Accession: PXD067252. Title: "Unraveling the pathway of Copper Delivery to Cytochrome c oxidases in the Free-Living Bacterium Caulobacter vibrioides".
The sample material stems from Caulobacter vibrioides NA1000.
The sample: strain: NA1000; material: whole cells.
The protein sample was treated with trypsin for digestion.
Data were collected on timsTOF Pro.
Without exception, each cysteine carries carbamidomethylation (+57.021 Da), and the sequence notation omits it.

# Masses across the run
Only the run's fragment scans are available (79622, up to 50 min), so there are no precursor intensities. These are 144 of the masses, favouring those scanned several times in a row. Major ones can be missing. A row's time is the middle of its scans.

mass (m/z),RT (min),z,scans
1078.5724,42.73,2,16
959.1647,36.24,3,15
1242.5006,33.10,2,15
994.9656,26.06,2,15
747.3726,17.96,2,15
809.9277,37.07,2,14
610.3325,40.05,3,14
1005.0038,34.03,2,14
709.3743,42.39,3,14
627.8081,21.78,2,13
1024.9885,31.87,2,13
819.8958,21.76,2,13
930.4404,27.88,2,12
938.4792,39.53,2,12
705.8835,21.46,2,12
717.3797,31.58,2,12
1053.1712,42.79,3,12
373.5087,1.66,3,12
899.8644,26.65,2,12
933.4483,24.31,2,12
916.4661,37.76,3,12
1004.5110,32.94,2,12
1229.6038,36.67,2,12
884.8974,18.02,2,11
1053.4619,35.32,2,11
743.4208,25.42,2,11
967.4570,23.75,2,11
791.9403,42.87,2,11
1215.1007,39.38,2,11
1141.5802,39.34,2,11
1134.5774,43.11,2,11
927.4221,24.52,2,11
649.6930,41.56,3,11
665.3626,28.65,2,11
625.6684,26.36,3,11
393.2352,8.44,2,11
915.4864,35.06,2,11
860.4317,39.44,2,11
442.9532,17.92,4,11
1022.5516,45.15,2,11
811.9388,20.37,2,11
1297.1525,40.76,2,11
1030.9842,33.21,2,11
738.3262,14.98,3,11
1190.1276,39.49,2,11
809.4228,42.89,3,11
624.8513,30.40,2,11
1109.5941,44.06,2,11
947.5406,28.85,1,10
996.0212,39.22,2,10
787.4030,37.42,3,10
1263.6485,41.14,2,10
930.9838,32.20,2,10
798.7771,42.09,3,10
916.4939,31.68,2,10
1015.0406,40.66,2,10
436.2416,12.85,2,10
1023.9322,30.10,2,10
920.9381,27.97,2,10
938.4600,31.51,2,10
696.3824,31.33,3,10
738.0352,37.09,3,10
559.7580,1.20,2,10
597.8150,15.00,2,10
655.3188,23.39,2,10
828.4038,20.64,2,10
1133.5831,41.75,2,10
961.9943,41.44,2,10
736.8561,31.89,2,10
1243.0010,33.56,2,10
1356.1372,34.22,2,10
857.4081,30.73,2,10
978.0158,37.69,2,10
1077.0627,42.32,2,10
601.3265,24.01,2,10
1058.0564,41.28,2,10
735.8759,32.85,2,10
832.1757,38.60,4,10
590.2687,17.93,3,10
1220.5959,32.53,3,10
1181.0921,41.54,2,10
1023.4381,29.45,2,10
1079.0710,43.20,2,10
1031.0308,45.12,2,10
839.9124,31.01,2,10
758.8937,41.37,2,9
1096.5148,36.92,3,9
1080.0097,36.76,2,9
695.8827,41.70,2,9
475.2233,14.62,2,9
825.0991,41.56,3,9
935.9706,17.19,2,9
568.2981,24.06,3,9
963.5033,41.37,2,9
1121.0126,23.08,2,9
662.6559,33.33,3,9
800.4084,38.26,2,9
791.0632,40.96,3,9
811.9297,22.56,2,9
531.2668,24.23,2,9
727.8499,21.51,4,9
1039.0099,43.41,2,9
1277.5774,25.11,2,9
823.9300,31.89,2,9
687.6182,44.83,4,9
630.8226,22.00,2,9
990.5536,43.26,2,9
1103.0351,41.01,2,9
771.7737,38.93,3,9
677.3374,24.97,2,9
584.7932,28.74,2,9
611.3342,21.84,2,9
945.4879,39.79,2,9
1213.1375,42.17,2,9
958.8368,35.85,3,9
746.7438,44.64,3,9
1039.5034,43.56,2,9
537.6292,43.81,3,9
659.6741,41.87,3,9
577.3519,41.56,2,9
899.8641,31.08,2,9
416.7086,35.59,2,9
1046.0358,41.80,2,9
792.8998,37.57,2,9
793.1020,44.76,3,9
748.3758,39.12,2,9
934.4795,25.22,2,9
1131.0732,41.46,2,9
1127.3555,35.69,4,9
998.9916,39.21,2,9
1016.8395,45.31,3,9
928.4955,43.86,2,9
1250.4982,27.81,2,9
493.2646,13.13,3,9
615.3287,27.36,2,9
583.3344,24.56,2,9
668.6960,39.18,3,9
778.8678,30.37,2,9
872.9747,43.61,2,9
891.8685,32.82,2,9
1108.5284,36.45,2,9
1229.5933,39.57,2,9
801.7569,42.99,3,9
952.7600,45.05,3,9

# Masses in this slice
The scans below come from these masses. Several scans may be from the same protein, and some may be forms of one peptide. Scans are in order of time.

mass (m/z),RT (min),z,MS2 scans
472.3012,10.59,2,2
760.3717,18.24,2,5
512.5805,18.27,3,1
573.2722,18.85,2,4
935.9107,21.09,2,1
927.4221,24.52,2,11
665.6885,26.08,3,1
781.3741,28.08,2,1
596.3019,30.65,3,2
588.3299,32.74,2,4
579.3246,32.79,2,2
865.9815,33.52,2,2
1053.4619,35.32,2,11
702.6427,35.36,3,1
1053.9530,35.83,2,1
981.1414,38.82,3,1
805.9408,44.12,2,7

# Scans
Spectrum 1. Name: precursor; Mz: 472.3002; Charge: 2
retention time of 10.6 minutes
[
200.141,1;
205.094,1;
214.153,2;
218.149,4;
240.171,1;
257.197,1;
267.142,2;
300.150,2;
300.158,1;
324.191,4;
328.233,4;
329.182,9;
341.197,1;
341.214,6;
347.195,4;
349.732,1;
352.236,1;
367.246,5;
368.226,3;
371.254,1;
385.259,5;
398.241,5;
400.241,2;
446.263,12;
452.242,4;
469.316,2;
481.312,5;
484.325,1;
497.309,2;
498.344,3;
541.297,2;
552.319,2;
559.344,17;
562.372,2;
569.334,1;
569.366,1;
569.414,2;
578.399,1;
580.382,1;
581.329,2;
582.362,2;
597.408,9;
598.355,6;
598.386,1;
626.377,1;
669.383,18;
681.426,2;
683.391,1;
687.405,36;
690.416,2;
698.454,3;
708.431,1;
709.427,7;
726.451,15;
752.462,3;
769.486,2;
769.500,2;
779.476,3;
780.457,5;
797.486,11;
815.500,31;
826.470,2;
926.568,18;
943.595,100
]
Best candidate: KKQLVEAK (99%)
Identified fragments: parent at 943.595, y6 at 687.405, y7 at 815.500, y6-H2O at 669.383, y5 at 559.344, b6 at 726.451, y4 at 446.263, b7 at 797.486, y3-H2O at 329.182, b5 at 597.408, b6-NH3 at 709.427, b7-NH3 at 780.457, b3 at 385.259, b4-NH3 at 481.312, b3-H2O at 367.246, y3 at 347.195, y2 at 218.149, b4 at 498.344, a6 at 698.454, b3-NH3 at 368.226, b7-H2O at 779.476, internal-KQLV at 469.316, a5 at 569.414, b5-NH3 at 580.382, y2-H2O at 200.141, internal-VEA at 300.158, b6-H2O at 708.431, b2-NH3 at 240.171, b2 at 257.197

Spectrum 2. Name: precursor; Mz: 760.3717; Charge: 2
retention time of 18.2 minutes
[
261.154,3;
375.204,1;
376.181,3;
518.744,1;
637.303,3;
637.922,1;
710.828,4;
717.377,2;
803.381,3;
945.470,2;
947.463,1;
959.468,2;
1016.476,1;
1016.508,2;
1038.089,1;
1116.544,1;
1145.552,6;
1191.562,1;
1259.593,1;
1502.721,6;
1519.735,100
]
Best candidate: VFQGERPMAQDNK (99%)
Identified fragments: parent at 1519.735, y10 at 1145.552, y12++ at 710.828, y2 at 261.154, y3 at 376.181, y11++ at 637.303, y7 at 803.381, y8 at 959.468, b6 at 717.377, b8 at 945.470, b9 at 1016.508, b11 at 1259.593, b3 at 375.204

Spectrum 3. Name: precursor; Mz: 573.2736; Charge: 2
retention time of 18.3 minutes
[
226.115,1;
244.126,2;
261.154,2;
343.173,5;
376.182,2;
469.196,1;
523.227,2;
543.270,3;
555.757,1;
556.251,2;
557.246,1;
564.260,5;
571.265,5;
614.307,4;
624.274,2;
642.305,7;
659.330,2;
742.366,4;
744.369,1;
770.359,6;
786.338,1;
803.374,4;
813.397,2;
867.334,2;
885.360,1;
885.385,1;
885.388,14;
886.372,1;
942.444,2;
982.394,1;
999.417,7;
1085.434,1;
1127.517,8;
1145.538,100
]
Relative to scan 2, the neutral mass is about 374.20 Da lighter. The peaks in common include that scan's y2, y3 and y7. Shifted by that mass: scan 2's b6 to 343.173 (b3 here), b8 to 571.265 (b5 here), b9 to 642.305 (b6 here), b11 to 885.388 (b8 here).
Best candidate: GERPMAQDNK (99%)
Identified fragments: parent at 1145.538, b8 at 885.388, b9 at 999.417, b6 at 642.305, b7 at 770.359, b5 at 571.265, b3 at 343.173, parent-H2O++ at 564.260, y7 at 803.374, a6 at 614.307, a7 at 742.366, a5 at 543.270, y3 at 376.182, y2 at 261.154, y2-NH3 at 244.126, y8-NH3 at 942.444, b9-NH3 at 982.394, y7-NH3 at 786.338

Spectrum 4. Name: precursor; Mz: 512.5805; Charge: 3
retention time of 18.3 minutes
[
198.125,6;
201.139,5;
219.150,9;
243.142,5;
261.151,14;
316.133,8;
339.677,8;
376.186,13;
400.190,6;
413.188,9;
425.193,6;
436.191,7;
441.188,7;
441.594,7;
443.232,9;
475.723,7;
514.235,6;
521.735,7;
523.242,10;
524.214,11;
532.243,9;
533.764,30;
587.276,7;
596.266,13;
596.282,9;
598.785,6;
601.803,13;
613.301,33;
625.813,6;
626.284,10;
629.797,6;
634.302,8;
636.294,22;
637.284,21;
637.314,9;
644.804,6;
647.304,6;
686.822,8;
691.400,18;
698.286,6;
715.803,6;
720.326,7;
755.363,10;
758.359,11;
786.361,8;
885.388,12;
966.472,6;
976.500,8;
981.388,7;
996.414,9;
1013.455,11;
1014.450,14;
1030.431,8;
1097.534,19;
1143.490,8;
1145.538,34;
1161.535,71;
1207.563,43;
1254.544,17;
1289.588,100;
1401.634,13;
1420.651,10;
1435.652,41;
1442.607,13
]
Compared with scan 2, this peptide measures about 15.99 Da heavier. Recurring here: scan 2's y2 and y3. Shifted by that mass: scan 2's y10 to 1161.535.
Best candidate: VFQGERPM[+15.9949]AQDNK (90%)
Identified fragments: y11 at 1289.588, y10 at 1161.535, y11-H2O++ at 636.294, y10-CH4SO at 1097.534, y2 at 261.151, y3 at 376.186, y7-CH4SO at 755.363, a2 at 219.150, internal-PM[+15.9949]A at 316.133

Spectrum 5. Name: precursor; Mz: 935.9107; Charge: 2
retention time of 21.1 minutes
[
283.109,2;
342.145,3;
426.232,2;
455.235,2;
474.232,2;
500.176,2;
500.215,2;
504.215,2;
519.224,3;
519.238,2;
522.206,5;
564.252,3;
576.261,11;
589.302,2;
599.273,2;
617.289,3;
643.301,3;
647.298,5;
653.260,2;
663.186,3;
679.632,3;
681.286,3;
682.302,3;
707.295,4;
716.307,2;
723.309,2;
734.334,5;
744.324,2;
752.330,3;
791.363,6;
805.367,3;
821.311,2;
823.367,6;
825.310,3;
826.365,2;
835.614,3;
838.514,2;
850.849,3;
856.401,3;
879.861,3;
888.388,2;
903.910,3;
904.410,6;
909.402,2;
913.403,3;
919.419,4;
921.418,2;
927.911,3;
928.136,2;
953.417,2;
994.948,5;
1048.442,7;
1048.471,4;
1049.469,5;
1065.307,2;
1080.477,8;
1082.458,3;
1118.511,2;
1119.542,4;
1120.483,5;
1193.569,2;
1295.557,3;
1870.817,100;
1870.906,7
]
Best candidate: LGEAM[+15.9949]YAAQ[+0.9840]QGSAEGGDAK (90%) or LGEAM[+15.9949]YAAQQ[+0.9840]GSAEGGDAK (10%)
The site of the modification is ambiguous.
Identified fragments (top candidate): parent at 1870.817, y6 at 576.261, b10 at 1080.477, y11 at 1048.442, b8 at 823.367, y9 at 791.363, parent-CH4SO++ isotope at 904.410, b11-NH3 at 1120.483, y8 at 734.334, y7 at 647.298, y10 at 919.419, b13 at 1295.557, b6 at 681.286, y17++ at 850.849, b6-CH4SO at 617.289, b8-H2O at 805.367, parent-CH4SO++ at 903.910, b7 at 752.330, b5-H2O at 500.215, y8-H2O at 716.307

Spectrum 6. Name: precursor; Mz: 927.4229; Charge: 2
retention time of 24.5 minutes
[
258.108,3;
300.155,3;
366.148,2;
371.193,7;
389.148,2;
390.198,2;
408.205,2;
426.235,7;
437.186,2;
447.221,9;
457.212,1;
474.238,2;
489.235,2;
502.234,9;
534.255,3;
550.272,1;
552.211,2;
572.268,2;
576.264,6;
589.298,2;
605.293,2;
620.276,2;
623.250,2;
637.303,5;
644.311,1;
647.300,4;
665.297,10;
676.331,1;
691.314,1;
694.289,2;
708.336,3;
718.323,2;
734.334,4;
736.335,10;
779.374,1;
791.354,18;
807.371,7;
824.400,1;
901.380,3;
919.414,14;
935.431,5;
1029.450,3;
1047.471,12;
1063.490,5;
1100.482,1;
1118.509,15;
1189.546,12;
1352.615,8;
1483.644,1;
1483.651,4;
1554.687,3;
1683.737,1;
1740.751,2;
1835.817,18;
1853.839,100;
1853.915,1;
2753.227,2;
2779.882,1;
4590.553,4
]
Against scan 5, this peptide measures about 16.98 Da lighter. The peaks in common include that scan's y6, y7, y8, y9 and y10. Shifted by that mass: that scan's b10 to 1063.490.
Best candidate: LGEAMYAAQQGSAEGGDAK (99%)
Identified fragments: parent at 1853.839, y9 at 791.354, y12 at 1118.509, y10 at 919.414, y13 at 1189.546, y11 at 1047.471, b6 at 665.297, b7 at 736.335, y5 at 447.221, b5 at 502.234, y14 at 1352.615, b4 at 371.193, b8 at 807.371, y6 at 576.264, a6 at 637.303, b9 at 935.431, b10 at 1063.490, y8 at 734.334, y15 at 1483.651, y7 at 647.300, b3 at 300.155, y16 at 1554.687, internal-GEA at 258.108, a7 at 708.336, a5 at 474.238, internal-AMY at 366.148, y18 at 1740.751, internal-GEAM at 389.148, b7-H2O at 718.323, y4 at 390.198, internal-AMYA at 437.186, y17 at 1683.737, a8 at 779.374

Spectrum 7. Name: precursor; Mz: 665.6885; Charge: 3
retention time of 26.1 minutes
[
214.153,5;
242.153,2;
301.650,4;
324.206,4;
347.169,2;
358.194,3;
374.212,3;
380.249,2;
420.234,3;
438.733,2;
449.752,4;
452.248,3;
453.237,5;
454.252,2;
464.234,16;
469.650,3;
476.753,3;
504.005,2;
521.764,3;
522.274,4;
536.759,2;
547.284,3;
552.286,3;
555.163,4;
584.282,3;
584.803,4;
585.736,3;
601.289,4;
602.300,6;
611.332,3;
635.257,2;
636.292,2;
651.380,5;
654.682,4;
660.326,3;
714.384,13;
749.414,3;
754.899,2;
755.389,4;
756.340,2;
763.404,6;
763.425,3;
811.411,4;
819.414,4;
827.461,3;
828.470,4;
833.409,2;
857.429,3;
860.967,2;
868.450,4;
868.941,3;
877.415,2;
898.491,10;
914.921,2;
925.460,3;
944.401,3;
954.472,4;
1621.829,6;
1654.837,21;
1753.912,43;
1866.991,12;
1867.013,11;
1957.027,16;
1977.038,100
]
Best candidate: QLVEAKNQGEAILHSTEK (99%)
Identified fragments: y16 at 1753.912, y15 at 1654.837, y4 at 464.234, y6 at 714.384, y17 at 1866.991, y8 at 898.491, y14++ at 763.404, a2 at 214.153, b6-H2O at 651.380, b4-NH3 at 453.237, y5 at 601.289, y16-H2O++ at 868.450, y8++ at 449.752, y15-NH3++ at 819.414, b11++ at 584.803, y16-NH3++ at 868.941, b4-H2O at 452.248, y15+++ at 552.286, y7 at 827.461, y14-NH3++ at 754.899, b2 at 242.153

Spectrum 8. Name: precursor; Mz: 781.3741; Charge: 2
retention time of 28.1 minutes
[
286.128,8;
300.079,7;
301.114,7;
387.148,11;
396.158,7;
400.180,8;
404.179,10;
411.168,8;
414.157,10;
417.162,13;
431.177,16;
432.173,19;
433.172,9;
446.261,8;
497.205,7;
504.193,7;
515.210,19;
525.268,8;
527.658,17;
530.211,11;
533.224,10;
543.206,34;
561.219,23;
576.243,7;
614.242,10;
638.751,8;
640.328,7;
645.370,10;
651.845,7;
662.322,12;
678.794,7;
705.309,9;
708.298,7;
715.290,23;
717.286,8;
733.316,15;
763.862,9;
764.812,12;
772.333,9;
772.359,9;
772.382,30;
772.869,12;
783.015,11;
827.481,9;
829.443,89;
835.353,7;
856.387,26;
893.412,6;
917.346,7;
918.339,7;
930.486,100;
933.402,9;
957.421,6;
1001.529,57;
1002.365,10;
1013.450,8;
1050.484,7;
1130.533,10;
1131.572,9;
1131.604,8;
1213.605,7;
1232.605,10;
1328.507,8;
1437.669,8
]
Best candidate: GSDATEATPSLEEVR (90%)
Identified fragments: y8 at 930.486, y7 at 829.443, y9 at 1001.529, b6-H2O at 543.206, b8-H2O at 715.290, b6 at 561.219, b5 at 432.173, internal-DATE at 417.162, a5 at 404.179, a6 at 533.224, b7-H2O at 614.242, y11-H2O at 1213.605

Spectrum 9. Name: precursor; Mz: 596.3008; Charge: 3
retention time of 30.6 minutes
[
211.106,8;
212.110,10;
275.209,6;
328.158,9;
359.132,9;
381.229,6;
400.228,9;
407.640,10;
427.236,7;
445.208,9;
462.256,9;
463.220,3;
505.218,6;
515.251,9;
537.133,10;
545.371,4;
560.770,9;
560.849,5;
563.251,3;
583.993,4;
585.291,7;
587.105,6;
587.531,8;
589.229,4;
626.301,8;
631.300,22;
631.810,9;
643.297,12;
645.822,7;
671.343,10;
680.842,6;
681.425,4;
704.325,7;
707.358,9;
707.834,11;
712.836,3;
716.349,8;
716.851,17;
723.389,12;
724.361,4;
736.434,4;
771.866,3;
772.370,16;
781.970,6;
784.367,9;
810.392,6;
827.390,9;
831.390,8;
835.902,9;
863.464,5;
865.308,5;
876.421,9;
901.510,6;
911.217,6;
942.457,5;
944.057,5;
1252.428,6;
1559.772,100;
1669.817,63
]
Best candidate: VQQAVQ[+0.9840]DFFGREPHK (40%)
Identified fragments: y13 at 1559.772, y14-H2O at 1669.817, y10++ at 631.300, y6 at 723.389, y12-NH3++ at 707.834, y12-H2O++ at 707.358, y14-NH3++ at 835.902, b2-NH3 at 211.106, y12++ at 716.349, b4 at 427.236, y3 at 381.229, y11++ at 680.842, y13-NH3++ at 771.866

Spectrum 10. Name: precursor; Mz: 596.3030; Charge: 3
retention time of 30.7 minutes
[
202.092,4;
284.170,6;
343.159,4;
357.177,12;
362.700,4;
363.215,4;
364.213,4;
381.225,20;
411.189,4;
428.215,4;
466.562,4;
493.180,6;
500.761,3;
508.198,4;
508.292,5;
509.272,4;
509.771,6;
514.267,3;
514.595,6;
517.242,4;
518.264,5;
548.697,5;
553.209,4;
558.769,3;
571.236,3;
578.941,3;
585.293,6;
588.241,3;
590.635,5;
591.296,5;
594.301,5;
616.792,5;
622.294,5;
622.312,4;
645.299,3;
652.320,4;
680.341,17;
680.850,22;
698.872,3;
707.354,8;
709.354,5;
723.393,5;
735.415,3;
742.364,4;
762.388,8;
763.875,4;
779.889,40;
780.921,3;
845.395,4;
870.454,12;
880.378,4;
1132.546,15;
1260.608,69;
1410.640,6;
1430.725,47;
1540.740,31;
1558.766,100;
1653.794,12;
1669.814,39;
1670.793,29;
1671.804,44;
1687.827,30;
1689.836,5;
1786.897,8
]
Best candidate: VQ[+0.9840]QAVQDFFGREPHK (98%)
Identified fragments: y13 at 1558.766, y10 at 1260.608, y12 at 1430.725, y14-NH3 isotope at 1671.804, y13++ at 779.889, y14-H2O at 1669.814, y13-H2O at 1540.740, y14 at 1687.827, y14-NH3 at 1670.793, y3 at 381.225, y11++ at 680.341, y9 at 1132.546, y7 at 870.454, b3 at 357.177, y12-NH3++ at 707.354, parent at 1786.897, y2 at 284.170, parent-NH3+++ at 590.635, y10-NH3++ at 622.294, y6 at 723.393, b4-NH3 at 411.189, internal-VQD at 343.159, y8++ at 509.272, y3-H2O at 363.215, b4 at 428.215, y8-NH3++ at 500.761

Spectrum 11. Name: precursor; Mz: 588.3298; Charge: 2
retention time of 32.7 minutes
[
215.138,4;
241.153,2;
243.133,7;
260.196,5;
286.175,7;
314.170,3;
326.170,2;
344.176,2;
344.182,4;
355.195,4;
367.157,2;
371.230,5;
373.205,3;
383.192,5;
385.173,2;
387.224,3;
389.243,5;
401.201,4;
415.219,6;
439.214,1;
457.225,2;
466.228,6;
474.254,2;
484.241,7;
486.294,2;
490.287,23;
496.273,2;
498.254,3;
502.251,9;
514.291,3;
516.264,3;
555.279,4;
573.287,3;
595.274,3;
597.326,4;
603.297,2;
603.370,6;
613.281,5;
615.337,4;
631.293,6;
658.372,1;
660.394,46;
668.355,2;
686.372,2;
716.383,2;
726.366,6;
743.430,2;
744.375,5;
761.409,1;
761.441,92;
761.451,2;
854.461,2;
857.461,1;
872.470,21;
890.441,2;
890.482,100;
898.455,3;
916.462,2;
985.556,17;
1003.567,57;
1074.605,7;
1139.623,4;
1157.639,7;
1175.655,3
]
Best candidate: TAIETGITELK (99%)
Identified fragments: y8 at 890.482, y7 at 761.441, y9 at 1003.567, y6 at 660.394, y4 at 490.287, y8-H2O at 872.470, y9-H2O at 985.556, b3 at 286.175, internal-IE at 243.133, y10 at 1074.605, y5 at 603.370, b4 at 415.219, y3-H2O at 371.230, y2 at 260.196, y3 at 389.243, internal-IET at 344.182, internal-IETG at 401.201, b6-H2O at 555.279, internal-IT at 215.138, b6 at 573.287, b5-H2O at 498.254, a4 at 387.224, parent at 1175.655, internal-TGIT at 373.205, internal-AIE at 314.170, b5 at 516.264, b9-H2O at 898.455, y7-H2O at 743.430, internal-IET-H2O at 326.170, b7-H2O at 668.355, b7 at 686.372, b9 at 916.462

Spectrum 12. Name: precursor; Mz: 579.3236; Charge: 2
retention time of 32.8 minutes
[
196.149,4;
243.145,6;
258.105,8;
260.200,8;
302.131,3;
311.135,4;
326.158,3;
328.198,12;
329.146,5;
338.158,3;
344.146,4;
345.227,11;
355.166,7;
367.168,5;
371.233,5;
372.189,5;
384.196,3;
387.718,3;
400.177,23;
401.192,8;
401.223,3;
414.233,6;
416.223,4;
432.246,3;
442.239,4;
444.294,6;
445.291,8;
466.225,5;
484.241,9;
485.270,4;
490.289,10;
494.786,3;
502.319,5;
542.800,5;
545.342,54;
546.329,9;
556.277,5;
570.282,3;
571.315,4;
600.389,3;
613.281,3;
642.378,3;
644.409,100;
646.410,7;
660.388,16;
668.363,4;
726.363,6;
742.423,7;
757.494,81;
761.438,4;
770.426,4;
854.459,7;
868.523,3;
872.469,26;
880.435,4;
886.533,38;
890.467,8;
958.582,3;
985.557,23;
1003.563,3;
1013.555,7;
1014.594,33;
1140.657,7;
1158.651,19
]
Best candidate: unassigned

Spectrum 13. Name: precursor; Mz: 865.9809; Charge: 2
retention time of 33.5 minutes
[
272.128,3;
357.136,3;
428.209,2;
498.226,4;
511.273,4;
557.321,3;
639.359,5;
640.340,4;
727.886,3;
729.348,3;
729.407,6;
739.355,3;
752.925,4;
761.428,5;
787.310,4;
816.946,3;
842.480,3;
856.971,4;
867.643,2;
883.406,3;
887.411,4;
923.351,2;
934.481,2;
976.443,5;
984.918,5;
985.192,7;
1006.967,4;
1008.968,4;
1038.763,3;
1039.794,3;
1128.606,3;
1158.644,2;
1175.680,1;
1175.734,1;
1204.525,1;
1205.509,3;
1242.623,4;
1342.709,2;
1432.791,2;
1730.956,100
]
Best candidate: VGAAEKTAIETGITELK (90%)
Identified fragments: y7 at 761.428, b7-NH3 at 640.340, parent-H2O++ at 856.971, b15-NH3++ at 727.886, b12 at 1128.606, y11-NH3 at 1158.644, b14 at 1342.709, b5 at 428.209, y13 at 1432.791

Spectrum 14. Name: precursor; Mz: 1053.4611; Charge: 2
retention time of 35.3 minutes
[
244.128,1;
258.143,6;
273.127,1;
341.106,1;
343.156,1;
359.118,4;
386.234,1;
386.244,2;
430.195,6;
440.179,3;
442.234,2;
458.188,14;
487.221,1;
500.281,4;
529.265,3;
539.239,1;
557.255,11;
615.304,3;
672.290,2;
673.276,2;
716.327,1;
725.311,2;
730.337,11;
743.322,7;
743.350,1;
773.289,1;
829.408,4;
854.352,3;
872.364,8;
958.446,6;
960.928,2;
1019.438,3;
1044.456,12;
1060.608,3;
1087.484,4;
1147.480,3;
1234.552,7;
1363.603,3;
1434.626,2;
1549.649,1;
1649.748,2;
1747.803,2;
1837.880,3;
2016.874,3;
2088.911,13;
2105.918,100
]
Best candidate: ADDGVVDAEFEEVDDNKPAA (99%)
Identified fragments: parent at 2105.918, b5 at 458.188, parent-H2O++ at 1044.456, b6 at 557.255, y7 at 730.337, b9 at 872.364, b8 at 743.322, y11 at 1234.552, y9 at 958.446, a5 at 430.195, y3 at 258.143, y10 at 1087.484, y8 at 829.408, b4 at 359.118, y5 at 500.281, b10 at 1019.438, a6 at 529.265, b5-H2O at 440.179, y6 at 615.304, b19 at 2016.874, y12 at 1363.603, b9-H2O at 854.352, b7 at 672.290, y16 at 1747.803, y13 at 1434.626, b8-H2O at 725.311, y4 at 386.244, y14 at 1549.649, b6-H2O at 539.239, b4-H2O at 341.106

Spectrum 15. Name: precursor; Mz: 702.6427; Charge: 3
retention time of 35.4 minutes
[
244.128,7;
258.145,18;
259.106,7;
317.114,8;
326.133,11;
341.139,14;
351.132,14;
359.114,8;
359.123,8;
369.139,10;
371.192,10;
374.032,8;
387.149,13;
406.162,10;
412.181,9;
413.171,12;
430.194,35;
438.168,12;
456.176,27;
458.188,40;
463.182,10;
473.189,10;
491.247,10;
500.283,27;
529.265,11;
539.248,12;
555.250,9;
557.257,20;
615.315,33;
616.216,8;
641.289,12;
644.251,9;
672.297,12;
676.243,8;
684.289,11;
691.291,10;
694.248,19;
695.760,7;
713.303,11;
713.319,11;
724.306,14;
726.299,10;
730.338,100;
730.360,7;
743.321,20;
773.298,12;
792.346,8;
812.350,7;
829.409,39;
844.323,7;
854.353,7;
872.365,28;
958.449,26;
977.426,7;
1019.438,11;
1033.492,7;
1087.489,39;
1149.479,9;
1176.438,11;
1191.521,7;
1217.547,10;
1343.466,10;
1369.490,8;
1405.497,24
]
The same neutral mass as scan 14, at another charge and at about the same time. The peaks in common include that scan's b10, y3, y5, y6, y7, y8, y9 and y10.
Best candidate: ADDGVVDAEFEEVDDNKPAA (99%)
Identified fragments: y7 at 730.338, b5 at 458.188, y8 at 829.409, y10 at 1087.489, a5 at 430.194, y6 at 615.315, b9 at 872.365, y5 at 500.283, y9 at 958.449, b8 at 743.321, b6 at 557.257, y3 at 258.145, internal-DDGV at 387.149, b6-H2O at 539.248, y7-NH3 at 713.303, b10 at 1019.438, a6 at 529.265, internal-DGVV at 371.192, internal-EFE at 406.162, y11-NH3 at 1217.547, internal-EEVD at 473.189, internal-DAEF at 463.182, b4 at 359.123, b9-H2O at 854.353

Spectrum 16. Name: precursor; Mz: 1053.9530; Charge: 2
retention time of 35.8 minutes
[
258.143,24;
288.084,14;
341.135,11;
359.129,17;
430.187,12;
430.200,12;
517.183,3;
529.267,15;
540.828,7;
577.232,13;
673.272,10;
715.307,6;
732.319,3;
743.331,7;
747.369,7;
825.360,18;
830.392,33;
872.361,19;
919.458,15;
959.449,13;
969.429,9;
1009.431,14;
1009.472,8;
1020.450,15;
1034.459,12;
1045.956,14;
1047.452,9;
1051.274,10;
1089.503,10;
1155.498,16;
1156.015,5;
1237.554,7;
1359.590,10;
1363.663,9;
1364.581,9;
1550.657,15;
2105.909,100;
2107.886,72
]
Against scan 14, this peptide measures about 0.98 Da heavier. Shared peaks include scan 14's b8, b9 and y3. Moved by the same mass: scan 14's y8 to 830.392, y9 to 959.449, y12 to 1364.581, y14 to 1550.657.
Best candidate: ADDGVVDAEFEEVDDN[+0.9840]KPAA (80%)
Identified fragments: y8 at 830.392, y3 at 258.143, b9 at 872.361, y15++ at 825.360, y14 at 1550.657, internal-DDG at 288.084, b19++ at 1009.431, y9 at 959.449, y12 at 1364.581, b8 at 743.331

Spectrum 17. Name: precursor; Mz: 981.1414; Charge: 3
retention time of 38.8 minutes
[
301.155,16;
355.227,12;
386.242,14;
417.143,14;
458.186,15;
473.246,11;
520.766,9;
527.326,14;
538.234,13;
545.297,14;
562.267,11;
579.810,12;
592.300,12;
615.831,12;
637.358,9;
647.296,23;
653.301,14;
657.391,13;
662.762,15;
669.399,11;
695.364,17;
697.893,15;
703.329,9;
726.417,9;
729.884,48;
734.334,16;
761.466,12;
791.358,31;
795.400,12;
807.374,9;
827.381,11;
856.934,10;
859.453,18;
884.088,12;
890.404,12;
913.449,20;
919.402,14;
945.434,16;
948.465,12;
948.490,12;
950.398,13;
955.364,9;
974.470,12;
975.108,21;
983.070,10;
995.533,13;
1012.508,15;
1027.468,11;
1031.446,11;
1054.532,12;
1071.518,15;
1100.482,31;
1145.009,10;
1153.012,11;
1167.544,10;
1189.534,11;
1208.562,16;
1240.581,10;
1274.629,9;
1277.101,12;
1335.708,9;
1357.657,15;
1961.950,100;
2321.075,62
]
Against scan 5, this peptide measures about 1070.60 Da heavier. Recurring here: that scan's y7, y8, y9 and y10.
Best candidate: TQALIQASM[+15.9949]KLGEAMYAAQQGSAEGGDAK (80%) or TQALIQASMKLGEAM[+15.9949]YAAQQGSAEGGDAK (10%)
The site of the modification is ambiguous.
Identified fragments (top candidate): b14++ at 729.884, y9 at 791.358, y12-H2O at 1100.482, y7 at 647.296, y8 at 734.334, b3 at 301.155, b5 at 527.326, y10 at 919.402, b15++ at 795.400, y13 at 1189.534, b6-H2O at 637.358, b7 at 726.417

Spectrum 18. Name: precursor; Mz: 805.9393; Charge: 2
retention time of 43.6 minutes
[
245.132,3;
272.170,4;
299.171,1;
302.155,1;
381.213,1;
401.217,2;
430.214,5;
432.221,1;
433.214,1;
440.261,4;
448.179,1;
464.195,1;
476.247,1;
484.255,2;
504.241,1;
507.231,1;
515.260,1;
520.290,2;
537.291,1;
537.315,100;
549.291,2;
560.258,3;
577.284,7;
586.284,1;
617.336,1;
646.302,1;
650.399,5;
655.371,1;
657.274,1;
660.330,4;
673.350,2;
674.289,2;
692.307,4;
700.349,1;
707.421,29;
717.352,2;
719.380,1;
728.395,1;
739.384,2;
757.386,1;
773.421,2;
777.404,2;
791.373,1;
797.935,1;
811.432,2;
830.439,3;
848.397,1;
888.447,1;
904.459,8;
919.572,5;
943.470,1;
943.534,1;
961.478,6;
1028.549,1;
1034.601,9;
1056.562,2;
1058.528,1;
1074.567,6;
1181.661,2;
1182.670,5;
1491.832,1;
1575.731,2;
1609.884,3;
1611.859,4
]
Best candidate: MLGQFDLVGIPPAPR (99%)
Identified fragments: y5 at 537.315, y7 at 707.421, y10 at 1034.601, b8 at 904.459, b5 at 577.284, b10 at 1074.567, b9 at 961.478, y9 at 919.572, b4 at 430.214, y6 at 650.399, b6 at 692.307, y4 at 440.261, y2 at 272.170, b5-NH3 at 560.258, b2 at 245.132, y5-NH3 at 520.290, y11 at 1181.661, b10-H2O at 1056.562, internal-LGQ at 299.171, b9-H2O at 943.470, b3 at 302.155, y12++ at 655.371

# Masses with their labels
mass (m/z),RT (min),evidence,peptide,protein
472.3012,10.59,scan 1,KKQLVEAK,dnaK
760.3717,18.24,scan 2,VFQGERPMAQDNK,dnaK
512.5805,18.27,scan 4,VFQGERPM[+15.9949]AQDNK,dnaK
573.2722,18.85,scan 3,GERPMAQDNK,dnaK
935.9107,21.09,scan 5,LGEAM[+15.9949]YAAQ[+0.9840]QGSAEGGDAK (site uncertain),dnaK
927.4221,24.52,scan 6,LGEAMYAAQQGSAEGGDAK,dnaK
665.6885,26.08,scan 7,QLVEAKNQGEAILHSTEK,dnaK
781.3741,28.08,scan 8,GSDATEATPSLEEVR,chorismate mutase (A0A0H3C8Q9)
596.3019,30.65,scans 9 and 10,VQ[+0.9840]QAVQDFFGREPHK,dnaK
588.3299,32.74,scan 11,TAIETGITELK,dnaK
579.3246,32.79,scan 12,unknown,-
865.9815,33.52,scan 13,VGAAEKTAIETGITELK,dnaK
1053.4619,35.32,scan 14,ADDGVVDAEFEEVDDNKPAA,dnaK
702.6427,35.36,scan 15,ADDGVVDAEFEEVDDNKPAA,dnaK
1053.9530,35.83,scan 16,ADDGVVDAEFEEVDDN[+0.9840]KPAA (uncertain),"dnaK, if the peptide is right"
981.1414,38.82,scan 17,TQALIQASM[+15.9949]KLGEAMYAAQQGSAEGGDAK (site uncertain),dnaK
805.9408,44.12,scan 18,MLGQFDLVGIPPAPR,dnaK

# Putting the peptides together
- Scans 1, 2, 3, 4, 5, 6, 7, 10, 11, 13, 14, 15, 17 and 18: 11 peptides of Chaperone protein DnaK (dnaK, P20442). These scans cover residues 344-358, 435-462, 524-543, 552-568 and 583-631 of its 631 residues. Scans 9 and 16 may belong here too.